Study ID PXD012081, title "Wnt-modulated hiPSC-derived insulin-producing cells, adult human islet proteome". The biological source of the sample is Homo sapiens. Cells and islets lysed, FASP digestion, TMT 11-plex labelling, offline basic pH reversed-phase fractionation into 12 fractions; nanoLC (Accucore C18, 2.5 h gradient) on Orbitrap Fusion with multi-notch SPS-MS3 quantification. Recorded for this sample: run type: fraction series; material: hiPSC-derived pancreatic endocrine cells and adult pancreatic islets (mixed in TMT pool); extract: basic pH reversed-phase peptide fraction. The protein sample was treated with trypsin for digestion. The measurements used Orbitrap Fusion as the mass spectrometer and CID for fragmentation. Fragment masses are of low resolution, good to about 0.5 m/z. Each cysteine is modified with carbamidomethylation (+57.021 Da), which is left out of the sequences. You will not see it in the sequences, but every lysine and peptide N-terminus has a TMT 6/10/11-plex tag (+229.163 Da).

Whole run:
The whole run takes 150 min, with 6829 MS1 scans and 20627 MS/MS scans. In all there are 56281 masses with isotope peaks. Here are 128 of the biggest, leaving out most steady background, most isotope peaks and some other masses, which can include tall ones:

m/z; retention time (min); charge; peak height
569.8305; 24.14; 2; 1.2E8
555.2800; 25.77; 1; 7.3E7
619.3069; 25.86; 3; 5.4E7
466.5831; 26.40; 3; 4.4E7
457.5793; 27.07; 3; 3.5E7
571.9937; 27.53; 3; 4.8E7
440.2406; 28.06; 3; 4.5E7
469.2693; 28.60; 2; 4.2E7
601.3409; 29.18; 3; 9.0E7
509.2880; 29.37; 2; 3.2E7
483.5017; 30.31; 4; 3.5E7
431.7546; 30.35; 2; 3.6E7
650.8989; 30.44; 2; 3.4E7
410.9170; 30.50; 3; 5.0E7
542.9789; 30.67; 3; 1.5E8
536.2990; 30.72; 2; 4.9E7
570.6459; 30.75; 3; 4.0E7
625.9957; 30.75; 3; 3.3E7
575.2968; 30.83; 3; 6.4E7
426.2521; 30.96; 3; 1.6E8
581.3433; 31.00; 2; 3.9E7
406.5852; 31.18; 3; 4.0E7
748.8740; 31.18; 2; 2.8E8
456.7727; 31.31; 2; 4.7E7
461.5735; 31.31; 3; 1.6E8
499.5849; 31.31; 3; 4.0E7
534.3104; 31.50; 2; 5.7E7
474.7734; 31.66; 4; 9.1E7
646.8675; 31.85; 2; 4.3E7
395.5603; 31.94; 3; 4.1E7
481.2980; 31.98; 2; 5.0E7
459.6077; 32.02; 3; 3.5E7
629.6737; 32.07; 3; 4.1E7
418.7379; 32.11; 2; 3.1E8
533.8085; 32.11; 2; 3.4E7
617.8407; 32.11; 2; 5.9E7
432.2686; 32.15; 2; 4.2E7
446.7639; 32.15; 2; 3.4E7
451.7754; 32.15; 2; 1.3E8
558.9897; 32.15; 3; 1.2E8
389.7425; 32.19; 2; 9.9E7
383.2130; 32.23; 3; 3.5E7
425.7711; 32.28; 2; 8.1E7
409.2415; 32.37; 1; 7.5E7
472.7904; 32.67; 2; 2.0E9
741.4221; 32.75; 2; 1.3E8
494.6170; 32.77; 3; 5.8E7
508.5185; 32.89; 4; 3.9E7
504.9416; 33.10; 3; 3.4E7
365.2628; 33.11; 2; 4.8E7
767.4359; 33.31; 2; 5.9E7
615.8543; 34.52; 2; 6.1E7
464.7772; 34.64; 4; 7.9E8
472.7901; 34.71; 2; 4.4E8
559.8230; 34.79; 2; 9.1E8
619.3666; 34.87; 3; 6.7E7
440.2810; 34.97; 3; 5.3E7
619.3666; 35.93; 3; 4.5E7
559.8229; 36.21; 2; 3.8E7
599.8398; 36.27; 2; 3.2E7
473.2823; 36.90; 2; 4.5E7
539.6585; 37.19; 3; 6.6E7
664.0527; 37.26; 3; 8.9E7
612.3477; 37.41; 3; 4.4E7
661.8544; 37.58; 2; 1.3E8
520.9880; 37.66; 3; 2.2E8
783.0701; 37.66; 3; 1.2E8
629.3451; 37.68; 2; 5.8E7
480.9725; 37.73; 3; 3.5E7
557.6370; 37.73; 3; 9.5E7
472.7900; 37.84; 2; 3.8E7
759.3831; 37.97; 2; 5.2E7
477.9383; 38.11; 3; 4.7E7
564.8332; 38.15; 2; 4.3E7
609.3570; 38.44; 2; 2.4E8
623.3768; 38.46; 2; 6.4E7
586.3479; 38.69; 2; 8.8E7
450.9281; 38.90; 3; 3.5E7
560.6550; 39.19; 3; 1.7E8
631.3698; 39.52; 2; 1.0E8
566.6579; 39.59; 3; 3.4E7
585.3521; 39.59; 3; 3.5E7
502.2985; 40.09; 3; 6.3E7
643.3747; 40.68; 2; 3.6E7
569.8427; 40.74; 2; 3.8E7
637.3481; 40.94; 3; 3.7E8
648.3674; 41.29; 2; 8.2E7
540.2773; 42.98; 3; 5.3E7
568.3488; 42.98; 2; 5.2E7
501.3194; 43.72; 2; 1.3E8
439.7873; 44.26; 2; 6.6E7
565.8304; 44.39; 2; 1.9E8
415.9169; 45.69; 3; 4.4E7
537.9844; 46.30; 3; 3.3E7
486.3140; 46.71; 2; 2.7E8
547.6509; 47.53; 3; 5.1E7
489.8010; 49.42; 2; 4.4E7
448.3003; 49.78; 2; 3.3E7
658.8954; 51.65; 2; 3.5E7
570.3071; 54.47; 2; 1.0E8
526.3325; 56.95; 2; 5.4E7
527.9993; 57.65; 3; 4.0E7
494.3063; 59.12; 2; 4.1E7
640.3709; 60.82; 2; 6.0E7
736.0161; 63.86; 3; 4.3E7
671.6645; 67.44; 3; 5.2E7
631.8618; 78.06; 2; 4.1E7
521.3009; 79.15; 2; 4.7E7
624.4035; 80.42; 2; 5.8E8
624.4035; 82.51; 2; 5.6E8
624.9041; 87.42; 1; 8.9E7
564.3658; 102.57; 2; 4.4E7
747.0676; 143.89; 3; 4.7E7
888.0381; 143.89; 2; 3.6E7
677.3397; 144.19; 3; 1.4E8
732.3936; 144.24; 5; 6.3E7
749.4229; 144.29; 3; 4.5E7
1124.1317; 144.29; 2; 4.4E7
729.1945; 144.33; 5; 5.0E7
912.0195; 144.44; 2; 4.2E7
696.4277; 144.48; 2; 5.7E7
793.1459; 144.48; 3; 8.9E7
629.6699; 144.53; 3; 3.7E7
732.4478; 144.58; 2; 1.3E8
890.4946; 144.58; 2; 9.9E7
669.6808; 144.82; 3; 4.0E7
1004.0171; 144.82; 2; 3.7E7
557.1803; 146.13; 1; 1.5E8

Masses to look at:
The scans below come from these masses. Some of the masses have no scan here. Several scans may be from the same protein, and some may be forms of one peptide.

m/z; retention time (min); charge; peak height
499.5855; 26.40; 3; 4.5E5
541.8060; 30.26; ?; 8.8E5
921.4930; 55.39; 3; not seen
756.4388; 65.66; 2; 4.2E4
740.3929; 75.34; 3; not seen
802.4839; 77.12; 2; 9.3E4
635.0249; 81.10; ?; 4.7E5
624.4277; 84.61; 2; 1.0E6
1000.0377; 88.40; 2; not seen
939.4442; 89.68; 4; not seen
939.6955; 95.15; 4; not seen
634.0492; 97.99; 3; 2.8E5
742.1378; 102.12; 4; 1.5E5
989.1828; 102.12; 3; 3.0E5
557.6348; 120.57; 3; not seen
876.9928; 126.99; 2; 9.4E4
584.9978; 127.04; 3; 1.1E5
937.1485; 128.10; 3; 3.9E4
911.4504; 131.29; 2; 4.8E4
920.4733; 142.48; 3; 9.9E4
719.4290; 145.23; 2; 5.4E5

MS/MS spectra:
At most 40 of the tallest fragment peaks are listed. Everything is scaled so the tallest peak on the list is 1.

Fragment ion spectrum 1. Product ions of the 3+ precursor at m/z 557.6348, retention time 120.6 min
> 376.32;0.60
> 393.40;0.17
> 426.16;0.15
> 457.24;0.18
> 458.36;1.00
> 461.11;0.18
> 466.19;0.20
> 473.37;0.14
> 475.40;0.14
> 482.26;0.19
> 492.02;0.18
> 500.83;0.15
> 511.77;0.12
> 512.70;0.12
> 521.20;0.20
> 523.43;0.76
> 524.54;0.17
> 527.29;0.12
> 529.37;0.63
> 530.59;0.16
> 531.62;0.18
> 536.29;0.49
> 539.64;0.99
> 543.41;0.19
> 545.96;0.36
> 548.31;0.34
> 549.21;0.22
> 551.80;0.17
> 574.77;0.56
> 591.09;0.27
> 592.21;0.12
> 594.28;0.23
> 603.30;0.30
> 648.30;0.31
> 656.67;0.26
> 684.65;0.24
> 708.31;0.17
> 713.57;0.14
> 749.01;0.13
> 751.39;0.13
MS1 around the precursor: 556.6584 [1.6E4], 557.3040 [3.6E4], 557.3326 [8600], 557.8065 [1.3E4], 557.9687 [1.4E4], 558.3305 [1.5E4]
Marked peaks: 466.19 = y4; 594.28 = y5 +Q; 708.31 = y6 +N; 482.26 = b6^2; 539.64 = b7^2 +N; 603.30 = b8^2 +Q; 713.57 = b10^2 +YG; 749.01 = b11^2 +A; 551.80 = precursor-H2O^3
Top candidate: VLLTFCNQYGAR (high, 90%)

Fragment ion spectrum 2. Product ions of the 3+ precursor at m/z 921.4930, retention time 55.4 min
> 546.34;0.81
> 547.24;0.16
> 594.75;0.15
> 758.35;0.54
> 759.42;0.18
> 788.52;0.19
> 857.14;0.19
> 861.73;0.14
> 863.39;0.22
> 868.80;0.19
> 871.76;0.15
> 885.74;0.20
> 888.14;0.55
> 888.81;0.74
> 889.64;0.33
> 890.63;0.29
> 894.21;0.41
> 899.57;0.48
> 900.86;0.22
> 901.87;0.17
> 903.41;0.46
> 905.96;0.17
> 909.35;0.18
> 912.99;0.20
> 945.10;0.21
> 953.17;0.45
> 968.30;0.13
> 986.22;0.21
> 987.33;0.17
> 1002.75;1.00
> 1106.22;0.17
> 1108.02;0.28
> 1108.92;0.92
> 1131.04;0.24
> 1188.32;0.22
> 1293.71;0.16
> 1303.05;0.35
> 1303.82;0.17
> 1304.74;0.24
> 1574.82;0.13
Marked peaks: 546.34 = y3 +GIK; 758.35 = y5 +PD; 857.14 = y6 +V; 986.22 = y7 +E; 1131.04 = y16^2; 888.81 = b11^2; 953.17 = b12^2 +E; 1002.75 = b13^2 +V; 1108.92 = b15^2 +PD; 968.30 = y7-H2O; 594.75 = y9^2 or b6^2; 547.24 = y3 M+1; 759.42 = y5 M+1; 987.33 = y7 M+1
Top candidate: RDCAVKPCQSDEVPDGIK via the M+1 peak (high, 85%)

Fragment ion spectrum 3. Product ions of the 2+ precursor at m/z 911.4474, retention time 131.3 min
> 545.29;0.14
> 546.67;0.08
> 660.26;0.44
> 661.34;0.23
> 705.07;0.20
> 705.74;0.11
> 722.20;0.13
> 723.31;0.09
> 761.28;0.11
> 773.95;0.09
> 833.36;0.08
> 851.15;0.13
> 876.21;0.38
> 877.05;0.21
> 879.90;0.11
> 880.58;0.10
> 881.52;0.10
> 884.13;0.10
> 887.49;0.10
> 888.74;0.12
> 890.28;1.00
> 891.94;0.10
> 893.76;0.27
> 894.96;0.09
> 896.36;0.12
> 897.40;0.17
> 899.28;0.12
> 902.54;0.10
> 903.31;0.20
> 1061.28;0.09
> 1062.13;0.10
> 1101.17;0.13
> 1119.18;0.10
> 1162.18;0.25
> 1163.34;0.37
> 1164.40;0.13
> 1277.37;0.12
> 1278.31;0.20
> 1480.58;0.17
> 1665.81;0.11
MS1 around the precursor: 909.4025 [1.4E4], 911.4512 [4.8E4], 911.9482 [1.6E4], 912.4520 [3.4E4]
Marked peaks: 722.20 = y6; 851.15 = y7 +E; 1061.28 = y9 +PL; 1162.18 = y10 +T; 1277.37 = y11 +D; 545.29 = b3 +ISD; 660.26 = b4 +D; 761.28 = b5 +T; 705.07 = y6-NH3; 902.54 = precursor-H2O^2; 661.34 = b4 M+1
Top candidate: ISDDTPLEMMTSPR (high, 90%)

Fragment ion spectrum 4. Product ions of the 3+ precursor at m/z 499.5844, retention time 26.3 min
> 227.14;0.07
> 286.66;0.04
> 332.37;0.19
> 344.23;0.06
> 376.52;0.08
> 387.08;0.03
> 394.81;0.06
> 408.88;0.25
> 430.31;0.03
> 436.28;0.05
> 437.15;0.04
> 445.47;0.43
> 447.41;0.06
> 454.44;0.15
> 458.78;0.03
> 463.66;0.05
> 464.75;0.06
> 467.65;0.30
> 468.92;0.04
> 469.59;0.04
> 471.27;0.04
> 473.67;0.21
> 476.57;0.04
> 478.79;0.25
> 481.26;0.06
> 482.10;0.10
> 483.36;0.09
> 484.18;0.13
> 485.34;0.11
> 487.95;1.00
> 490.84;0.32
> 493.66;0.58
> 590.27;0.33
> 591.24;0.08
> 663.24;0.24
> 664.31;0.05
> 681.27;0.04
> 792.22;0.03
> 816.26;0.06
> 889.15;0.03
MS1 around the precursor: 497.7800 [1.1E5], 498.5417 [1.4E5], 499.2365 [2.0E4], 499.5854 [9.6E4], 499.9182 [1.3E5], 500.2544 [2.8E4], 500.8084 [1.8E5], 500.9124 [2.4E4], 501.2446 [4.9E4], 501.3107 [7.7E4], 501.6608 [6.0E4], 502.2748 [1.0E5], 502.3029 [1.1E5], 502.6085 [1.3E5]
Marked peaks: 681.27 = y6; 454.44 = y8^2 +PE; 430.31 = b2 +IS; 590.27 = b3 +C; 816.26 = b5 +PE; 487.95 = b7^2 +GT; 663.24 = y6-H2O; 792.22 = y7-H2O; 478.79 = b7-H2O^2; 332.37 = y6-H2O^2 or y6-NH3^2; 408.88 = b5^2 or y3; 493.66 = precursor-H2O^3; 591.24 = b3 M+1; 664.31 = y6-H2O M+1
Top candidate: ISCPEGTNAYR (high, 90%)

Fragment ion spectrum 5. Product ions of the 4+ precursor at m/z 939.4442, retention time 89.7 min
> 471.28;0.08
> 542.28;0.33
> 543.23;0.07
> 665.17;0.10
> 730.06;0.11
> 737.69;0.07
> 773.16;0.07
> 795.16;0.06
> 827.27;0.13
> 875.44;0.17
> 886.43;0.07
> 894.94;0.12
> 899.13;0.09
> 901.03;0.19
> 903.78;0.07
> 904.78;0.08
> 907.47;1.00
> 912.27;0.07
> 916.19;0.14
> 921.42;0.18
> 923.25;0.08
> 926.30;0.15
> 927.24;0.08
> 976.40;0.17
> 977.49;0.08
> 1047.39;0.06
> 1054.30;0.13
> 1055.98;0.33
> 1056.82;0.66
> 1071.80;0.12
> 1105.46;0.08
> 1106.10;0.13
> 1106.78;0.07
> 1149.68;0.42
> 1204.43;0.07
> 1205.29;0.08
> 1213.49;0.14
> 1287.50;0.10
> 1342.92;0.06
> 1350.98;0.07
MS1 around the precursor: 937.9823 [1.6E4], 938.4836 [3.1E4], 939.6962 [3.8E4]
Marked peaks: 795.16 = y12^2; 875.44 = y13^2 +C; 976.40 = y15^2 +SD; 1056.82 = y16^2 +C; 1106.10 = y17^2 +V; 1149.68 = y18^2 +S; 1287.50 = y20^2 +M(+15.99)Q; 1350.98 = y21^2 +Q; 901.03 = y21^3; 1071.80 = y26^3; 471.28 = b2 +QL; 542.28 = b3 +A; 827.27 = b6 +PGM; 926.30 = b7 +V; 1054.30 = b8 +Q; 665.17 = b10^2 +QM(+15.99); 1047.39 = y16-H2O^2; 1204.43 = y19-H2O^2; 1213.49 = y19^2 or y8-H2O; 543.23 = b3 M+1; 927.24 = b7 M+1
Top candidate: QLAPGMVQQM(+15.99)QSVCSDCN(+0.98)GEGEVINEKDR (moderate, 75%) / QLAPGMVQQM(+15.99)QSVCSDCNGEGEVIN(+0.98)EKDR (very low, 5%) / QLAP(+15.99)GMVQQMQSVCSDCN(+0.98)GEGEVINEKDR (very low, 5%)

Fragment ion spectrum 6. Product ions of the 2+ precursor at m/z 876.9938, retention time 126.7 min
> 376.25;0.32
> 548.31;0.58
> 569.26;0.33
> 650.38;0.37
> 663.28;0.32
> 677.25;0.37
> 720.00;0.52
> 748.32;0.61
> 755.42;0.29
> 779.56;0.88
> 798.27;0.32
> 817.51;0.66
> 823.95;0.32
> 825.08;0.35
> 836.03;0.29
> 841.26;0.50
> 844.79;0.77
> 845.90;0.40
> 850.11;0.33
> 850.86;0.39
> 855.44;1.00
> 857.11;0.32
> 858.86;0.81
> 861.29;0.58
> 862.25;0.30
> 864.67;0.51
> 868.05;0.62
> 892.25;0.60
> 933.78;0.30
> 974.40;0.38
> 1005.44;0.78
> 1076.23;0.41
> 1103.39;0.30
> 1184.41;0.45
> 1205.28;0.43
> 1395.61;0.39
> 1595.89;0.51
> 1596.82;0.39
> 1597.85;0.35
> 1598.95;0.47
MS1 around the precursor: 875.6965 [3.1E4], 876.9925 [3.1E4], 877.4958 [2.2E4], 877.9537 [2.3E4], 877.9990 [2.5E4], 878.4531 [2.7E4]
Marked peaks: 376.25 = y1 +K; 548.31 = y3 +AT; 677.25 = y4 +E; 748.32 = y5 +A; 861.29 = y6 +L; 974.40 = y7 +L; 1103.39 = y8 +E; 1395.61 = y10 +YE; 650.38 = b3 +QYE; 892.25 = b5 +EL; 1005.44 = b6 +L; 868.05 = precursor-H2O^2; 862.25 = y6 M+1
Top candidate: QYEELLAEATK (very high, 99%)

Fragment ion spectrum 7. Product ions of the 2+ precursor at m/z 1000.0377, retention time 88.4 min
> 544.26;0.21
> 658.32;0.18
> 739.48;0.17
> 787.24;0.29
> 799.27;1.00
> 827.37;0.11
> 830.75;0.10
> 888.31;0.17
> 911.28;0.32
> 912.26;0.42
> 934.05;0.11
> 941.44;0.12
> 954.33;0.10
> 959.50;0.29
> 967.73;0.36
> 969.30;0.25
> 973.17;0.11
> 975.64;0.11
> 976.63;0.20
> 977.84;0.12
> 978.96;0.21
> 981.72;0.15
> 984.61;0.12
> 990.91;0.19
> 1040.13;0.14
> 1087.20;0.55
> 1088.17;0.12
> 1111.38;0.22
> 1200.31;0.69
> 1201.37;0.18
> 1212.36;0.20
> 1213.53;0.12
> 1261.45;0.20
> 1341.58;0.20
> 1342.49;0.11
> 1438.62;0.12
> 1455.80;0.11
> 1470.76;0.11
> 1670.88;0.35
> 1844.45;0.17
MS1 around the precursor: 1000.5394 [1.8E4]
Marked peaks: 544.26 = y5; 799.27 = y8 +PSA; 912.26 = y9 +L; 1040.13 = y10 +Q; 1111.38 = y11 +A; 1212.36 = y12 +T; 1341.58 = y13 +E; 1470.76 = y14 +E; 1670.88 = y16 +SL; 658.32 = b4; 787.24 = b5 +E; 888.31 = b6 +T; 959.50 = b7 +A; 1087.20 = b8 +Q; 1200.31 = b9 +L; 1455.80 = b12 +PSA; 941.44 = b7-H2O; 1438.62 = b12-NH3; 990.91 = precursor-H2O^2; 1088.17 = b8 M+1; 1201.37 = b9 M+1; 1213.53 = y12 M+1; 1342.49 = y13 M+1
Top candidate: VSLEETAQLPSAPQGSR (very high, 99%)

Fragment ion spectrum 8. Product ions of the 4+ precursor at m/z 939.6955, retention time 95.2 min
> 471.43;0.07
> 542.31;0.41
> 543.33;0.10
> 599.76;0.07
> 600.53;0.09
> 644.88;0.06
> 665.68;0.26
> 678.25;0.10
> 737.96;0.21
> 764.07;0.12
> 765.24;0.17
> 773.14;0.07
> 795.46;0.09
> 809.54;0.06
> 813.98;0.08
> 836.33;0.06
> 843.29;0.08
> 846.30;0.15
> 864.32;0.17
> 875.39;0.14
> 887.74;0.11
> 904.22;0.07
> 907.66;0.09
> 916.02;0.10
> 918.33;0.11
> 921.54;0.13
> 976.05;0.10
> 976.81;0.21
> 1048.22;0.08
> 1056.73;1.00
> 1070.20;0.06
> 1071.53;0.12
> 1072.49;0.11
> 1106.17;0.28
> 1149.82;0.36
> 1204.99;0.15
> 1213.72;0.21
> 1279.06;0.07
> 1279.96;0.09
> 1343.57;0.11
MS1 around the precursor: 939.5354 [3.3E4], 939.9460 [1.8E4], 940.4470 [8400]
Marked peaks: 644.88 = y9^2; 795.46 = y12^2 +N(+0.98)GE; 875.39 = y13^2 +C; 976.81 = y15^2 +SD; 1056.73 = y16^2 +C; 1106.17 = y17^2 +V; 1149.82 = y18^2 +S; 809.54 = y19^3 +Q; 1279.06 = y20^2 +M; 1343.57 = y21^2 +Q; 471.43 = b2 +QL; 542.31 = b3 +A; 843.29 = b6 +PGM(+15.99); 599.76 = b9^2 +VQQ; 773.14 = b12^2 +MQS; 737.96 = y17^3 or y11^2; 1213.72 = y19^2 or y8-H2O; 543.33 = b3 M+1
Top candidate: QLAPGM(+15.99)VQQMQSVCSDCN(+0.98)GEGEVINEKDR via the M+1 peak (high, 85%)

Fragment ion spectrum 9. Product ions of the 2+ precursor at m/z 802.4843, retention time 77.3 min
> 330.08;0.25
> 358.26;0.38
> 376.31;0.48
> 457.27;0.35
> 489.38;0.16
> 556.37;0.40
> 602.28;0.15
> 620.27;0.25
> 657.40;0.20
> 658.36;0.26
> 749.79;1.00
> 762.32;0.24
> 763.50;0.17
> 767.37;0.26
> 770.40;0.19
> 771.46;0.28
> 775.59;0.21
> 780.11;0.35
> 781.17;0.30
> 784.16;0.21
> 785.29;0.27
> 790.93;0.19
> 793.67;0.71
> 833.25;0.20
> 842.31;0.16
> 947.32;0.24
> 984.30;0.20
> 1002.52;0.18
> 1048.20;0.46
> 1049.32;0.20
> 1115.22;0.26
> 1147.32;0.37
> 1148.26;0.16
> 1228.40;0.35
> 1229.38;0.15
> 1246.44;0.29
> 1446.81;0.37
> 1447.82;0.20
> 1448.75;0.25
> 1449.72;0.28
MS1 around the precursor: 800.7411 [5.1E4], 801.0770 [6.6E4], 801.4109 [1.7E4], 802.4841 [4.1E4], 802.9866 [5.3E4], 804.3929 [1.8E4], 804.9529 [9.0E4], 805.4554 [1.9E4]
Marked peaks: 376.31 = y1 +K; 489.38 = y2 +I; 602.28 = y3 +L; 762.32 = y4 +C; 833.25 = y5 +A; 947.32 = y6 +N; 1048.20 = y7 +T; 1147.32 = y8 +V; 1246.44 = y9 +V; 457.27 = b2 +QV; 556.37 = b3 +V; 657.40 = b4 +T; 771.46 = b5 +N; 842.31 = b6 +A; 1002.52 = b7 +C; 1115.22 = b8 +L; 1228.40 = b9 +I; 984.30 = b7-H2O; 330.08 = a1; 358.26 = b1 or y1-H2O; 793.67 = precursor-H2O^2; 1049.32 = y7 M+1; 1148.26 = y8 M+1; 1229.38 = b9 M+1
Top candidate: QVVTNACLIK (very high, 99%)

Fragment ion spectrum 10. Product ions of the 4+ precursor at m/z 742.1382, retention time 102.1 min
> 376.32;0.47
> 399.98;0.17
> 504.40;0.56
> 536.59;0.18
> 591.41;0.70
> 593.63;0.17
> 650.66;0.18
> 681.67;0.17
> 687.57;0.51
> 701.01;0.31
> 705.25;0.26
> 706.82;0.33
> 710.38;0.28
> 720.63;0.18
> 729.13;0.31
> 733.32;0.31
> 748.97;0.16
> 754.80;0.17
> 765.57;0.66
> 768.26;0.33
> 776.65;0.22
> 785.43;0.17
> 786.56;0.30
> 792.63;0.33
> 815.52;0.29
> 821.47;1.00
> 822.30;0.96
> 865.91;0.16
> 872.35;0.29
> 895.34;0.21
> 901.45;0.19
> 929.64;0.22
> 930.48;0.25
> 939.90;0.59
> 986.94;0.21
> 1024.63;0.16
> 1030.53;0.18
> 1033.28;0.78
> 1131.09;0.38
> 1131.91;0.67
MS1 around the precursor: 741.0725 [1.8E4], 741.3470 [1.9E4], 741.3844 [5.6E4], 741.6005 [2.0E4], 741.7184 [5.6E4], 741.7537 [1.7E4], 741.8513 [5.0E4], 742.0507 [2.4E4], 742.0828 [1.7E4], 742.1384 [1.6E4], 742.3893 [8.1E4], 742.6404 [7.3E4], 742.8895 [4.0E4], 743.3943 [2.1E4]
Marked peaks: 376.32 = y1 +K; 504.40 = y2 +Q; 591.41 = y3 +S; 399.98 = b5^2; 536.59 = b7^2 +CL; 593.63 = b8^2 +N; 650.66 = b9^2 +N; 701.01 = b10^2 +T; 765.57 = b11^2 +E; 865.91 = b13^2 +IS; 986.94 = b15^2 +EN; 1030.53 = b16^2 +S; 1131.91 = b18^2 +SD
Top candidate: RAELVCLNNTEISENSSDLSQK (very high, 99%)

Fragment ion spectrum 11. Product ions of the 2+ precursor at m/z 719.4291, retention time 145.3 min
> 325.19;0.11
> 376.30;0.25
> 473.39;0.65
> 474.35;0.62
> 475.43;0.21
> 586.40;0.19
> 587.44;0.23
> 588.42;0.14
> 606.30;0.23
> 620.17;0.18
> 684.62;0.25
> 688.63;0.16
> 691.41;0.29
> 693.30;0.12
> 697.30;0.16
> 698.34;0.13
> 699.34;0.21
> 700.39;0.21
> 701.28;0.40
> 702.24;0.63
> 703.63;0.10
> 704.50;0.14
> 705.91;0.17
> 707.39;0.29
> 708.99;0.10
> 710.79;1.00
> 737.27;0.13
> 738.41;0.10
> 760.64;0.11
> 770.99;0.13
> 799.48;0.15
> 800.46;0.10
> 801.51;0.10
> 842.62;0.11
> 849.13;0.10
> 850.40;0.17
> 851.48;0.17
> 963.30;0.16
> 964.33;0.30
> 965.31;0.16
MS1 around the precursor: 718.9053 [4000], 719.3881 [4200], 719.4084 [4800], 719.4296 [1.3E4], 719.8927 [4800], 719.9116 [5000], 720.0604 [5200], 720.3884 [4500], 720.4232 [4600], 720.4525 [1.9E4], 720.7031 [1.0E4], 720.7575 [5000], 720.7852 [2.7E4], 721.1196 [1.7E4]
Marked peaks: none
Top candidate: no confident match

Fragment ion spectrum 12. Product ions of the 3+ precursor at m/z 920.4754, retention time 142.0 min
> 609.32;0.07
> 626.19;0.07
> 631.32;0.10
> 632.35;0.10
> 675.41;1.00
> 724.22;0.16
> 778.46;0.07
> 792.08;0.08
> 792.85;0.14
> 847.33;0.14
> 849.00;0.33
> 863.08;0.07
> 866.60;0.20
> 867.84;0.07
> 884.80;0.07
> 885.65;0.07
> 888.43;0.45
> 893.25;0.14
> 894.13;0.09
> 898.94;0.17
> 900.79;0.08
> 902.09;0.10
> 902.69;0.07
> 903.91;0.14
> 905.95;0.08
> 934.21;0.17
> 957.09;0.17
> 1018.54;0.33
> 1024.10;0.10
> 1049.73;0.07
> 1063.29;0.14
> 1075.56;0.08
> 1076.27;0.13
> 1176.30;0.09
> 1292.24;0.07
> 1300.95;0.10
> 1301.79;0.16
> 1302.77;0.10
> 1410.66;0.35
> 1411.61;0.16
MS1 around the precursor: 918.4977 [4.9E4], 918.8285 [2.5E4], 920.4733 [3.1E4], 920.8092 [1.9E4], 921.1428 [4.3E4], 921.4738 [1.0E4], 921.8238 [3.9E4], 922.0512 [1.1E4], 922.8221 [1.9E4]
Marked peaks: 847.33 = y9; 934.21 = y10 +S; 1063.29 = y11 +E; 1176.30 = y12 +L; 1410.66 = y14 +YA; 1018.54 = y20^2; 1076.27 = y21^2 +D; 609.32 = b3 +YSE; 724.22 = b4 +D; 675.41 = b10^2; 792.85 = b12^2 +YA; 849.00 = b13^2 +L; 957.09 = b15^2 +ES; 1049.73 = b18^2 +GGA; 1411.61 = y14 M+1
Top candidate: YSEDRIGLADYALESGGASVISTR (high, 90%)

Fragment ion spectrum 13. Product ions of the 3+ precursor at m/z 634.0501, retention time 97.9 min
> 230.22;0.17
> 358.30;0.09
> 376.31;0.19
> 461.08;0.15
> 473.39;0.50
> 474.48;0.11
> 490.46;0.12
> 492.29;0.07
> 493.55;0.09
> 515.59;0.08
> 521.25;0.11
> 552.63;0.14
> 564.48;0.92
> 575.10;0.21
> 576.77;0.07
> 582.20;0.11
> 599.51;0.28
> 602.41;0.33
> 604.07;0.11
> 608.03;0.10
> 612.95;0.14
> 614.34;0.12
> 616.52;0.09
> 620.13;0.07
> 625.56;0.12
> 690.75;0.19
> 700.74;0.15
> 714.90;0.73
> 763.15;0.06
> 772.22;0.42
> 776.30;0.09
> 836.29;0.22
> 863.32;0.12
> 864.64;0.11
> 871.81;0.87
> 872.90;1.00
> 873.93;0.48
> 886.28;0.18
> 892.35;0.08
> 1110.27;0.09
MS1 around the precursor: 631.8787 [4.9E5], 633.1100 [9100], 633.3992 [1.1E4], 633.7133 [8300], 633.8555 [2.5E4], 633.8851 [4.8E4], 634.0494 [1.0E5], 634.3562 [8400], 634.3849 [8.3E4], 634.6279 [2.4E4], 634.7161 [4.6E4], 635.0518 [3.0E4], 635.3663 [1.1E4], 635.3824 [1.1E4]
Marked peaks: 376.31 = y1 +K; 473.39 = y2 +P; 552.63 = y5^2 +CLK; 690.75 = y7^2 +LY; 772.22 = y8^2 +Y; 358.30 = b1 +Q; 521.25 = b2 +Y; 714.90 = b7^2; 616.52 = b3-H2O; 474.48 = y2 M+1
Top candidate: QYLYCLKPK (very high, 99%)

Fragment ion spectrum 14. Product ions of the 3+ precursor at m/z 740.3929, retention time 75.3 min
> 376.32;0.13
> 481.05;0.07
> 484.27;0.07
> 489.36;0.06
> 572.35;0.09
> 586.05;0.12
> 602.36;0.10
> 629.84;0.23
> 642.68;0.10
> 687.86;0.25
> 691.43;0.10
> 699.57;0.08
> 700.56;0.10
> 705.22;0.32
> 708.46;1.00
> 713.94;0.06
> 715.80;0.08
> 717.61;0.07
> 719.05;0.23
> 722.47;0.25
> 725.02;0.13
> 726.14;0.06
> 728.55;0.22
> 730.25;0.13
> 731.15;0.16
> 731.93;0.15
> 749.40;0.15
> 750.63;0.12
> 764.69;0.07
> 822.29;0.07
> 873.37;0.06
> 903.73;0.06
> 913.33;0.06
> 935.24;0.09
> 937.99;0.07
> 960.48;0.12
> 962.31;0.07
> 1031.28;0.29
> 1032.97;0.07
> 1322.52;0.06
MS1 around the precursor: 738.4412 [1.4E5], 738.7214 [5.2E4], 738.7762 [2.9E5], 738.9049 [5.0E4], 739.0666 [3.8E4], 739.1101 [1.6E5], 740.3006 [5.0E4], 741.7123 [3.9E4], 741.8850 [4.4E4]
Marked peaks: 376.32 = y1 +K; 691.43 = y4 +DTV; 629.84 = y9^2; 960.48 = b6; 481.05 = b6^2; 586.05 = b8^2 +PI; 642.68 = b9^2 +L; 764.69 = b11^2 +DE; 572.35 = y8-H2O^2
Top candidate: YVHNGCPILDEDTVK via the M+1 peak (very high, 98%)

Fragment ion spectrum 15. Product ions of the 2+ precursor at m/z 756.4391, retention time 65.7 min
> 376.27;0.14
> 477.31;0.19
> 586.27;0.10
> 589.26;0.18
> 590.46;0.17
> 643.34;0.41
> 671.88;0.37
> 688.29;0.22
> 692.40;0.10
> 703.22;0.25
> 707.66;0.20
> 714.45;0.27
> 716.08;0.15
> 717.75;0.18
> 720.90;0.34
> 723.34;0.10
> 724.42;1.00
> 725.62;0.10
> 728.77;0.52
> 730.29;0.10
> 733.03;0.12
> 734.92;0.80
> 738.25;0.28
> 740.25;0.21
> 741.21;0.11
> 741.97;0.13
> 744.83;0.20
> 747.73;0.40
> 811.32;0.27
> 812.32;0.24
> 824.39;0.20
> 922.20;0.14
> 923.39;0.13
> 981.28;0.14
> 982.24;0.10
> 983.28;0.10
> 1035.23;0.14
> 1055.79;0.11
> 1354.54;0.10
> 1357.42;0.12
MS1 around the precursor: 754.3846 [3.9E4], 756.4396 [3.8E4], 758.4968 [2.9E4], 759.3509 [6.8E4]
Marked peaks: 376.27 = y1 +K; 477.31 = y2 +T; 824.39 = y5 +AYI; 589.26 = b3 +ETE; 688.29 = b4 +V; 747.73 = precursor-H2O^2
Top candidate: ETEVAYITK (very high, 98%)

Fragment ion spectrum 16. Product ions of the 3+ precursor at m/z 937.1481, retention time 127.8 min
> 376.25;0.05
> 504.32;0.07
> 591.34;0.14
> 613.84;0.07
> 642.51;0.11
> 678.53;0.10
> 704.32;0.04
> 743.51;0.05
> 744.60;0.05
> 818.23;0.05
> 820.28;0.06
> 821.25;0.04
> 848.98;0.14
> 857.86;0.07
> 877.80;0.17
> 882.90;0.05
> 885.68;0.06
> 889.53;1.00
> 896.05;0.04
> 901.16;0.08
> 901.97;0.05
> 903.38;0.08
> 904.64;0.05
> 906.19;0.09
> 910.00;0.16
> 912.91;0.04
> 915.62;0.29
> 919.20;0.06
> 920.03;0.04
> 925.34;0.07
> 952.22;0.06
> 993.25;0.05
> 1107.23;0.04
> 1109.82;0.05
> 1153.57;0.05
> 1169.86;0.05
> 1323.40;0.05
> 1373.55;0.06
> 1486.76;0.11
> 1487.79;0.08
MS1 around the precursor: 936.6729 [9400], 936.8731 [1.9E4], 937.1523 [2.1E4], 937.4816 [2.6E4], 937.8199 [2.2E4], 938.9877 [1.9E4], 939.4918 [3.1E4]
Compared with scan 10, this peptide measures about 156.10 Da lighter. Shared peaks include that scan's y1, y2 and y3.
Marked peaks: 376.25 = y1 +K; 504.32 = y2 +Q; 591.34 = y3 +S; 704.32 = y4 +L; 906.19 = y6 +SD; 642.51 = b4; 915.62 = b6 +CL; 1373.55 = b10; 1486.76 = b11 +I; 1153.57 = b19^2; 889.53 = y6-NH3; 678.53 = b10-H2O^2; 1487.79 = b11 M+1
Top candidate: AELVCLNNTEISENSSDLSQK (very high, 99%)

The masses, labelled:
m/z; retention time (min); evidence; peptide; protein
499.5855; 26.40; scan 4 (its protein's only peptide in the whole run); ISCPEGTNAYR; REG1A (or a close relative) (rests on one peptide)
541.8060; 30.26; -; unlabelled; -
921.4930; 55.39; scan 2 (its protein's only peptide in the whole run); RDCAVKPCQSDEVPDGIK via the M+1 peak; ERO1A (rests on one peptide)
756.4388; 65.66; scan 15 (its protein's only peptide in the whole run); ETEVAYITK; FREM1 (rests on one peptide)
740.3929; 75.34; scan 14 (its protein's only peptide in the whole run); YVHNGCPILDEDTVK via the M+1 peak; FREM1 (rests on one peptide)
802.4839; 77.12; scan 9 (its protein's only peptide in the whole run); QVVTNACLIK; PRMT8 (rests on one peptide)
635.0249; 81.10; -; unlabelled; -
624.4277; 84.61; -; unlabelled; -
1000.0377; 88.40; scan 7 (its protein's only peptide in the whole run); VSLEETAQLPSAPQGSR; PYM1 (rests on one peptide)
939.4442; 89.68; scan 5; QLAPGMVQQM(+15.99)QSVCSDCN(+0.98)GEGEVINEKDR (site uncertain); DNAJA2
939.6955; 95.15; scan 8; QLAPGM(+15.99)VQQMQSVCSDCN(+0.98)GEGEVINEKDR via the M+1 peak; DNAJA2
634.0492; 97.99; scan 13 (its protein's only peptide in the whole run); QYLYCLKPK; TRAPPC13 (rests on one peptide)
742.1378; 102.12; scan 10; RAELVCLNNTEISENSSDLSQK; RAI14
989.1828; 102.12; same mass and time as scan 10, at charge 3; RAELVCLNNTEISENSSDLSQK; RAI14
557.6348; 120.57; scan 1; VLLTFCNQYGAR; RIPOR1
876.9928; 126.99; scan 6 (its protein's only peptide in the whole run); QYEELLAEATK; NSD3 (rests on one peptide)
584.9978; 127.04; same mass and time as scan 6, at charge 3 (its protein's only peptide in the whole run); QYEELLAEATK; NSD3 (rests on one peptide)
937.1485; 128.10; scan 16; AELVCLNNTEISENSSDLSQK; RAI14
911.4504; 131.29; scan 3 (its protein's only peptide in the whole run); ISDDTPLEMMTSPR; BCAS3 (rests on one peptide)
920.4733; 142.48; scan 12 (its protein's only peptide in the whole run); YSEDRIGLADYALESGGASVISTR; SUN2 (rests on one peptide)
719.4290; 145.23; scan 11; unlabelled; -

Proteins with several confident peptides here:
- Scans 10 and 16: 2 peptides of Ankycorbin (RAI14, Q9P0K7). These scans cover residues 463-484 of its 980 residues.
- Scans 14 and 15: 2 peptides of FRAS1-related extracellular matrix protein 1 (FREM1, Q5H8C1). These scans cover residues 91-105 and 655-663 of its 2179 residues.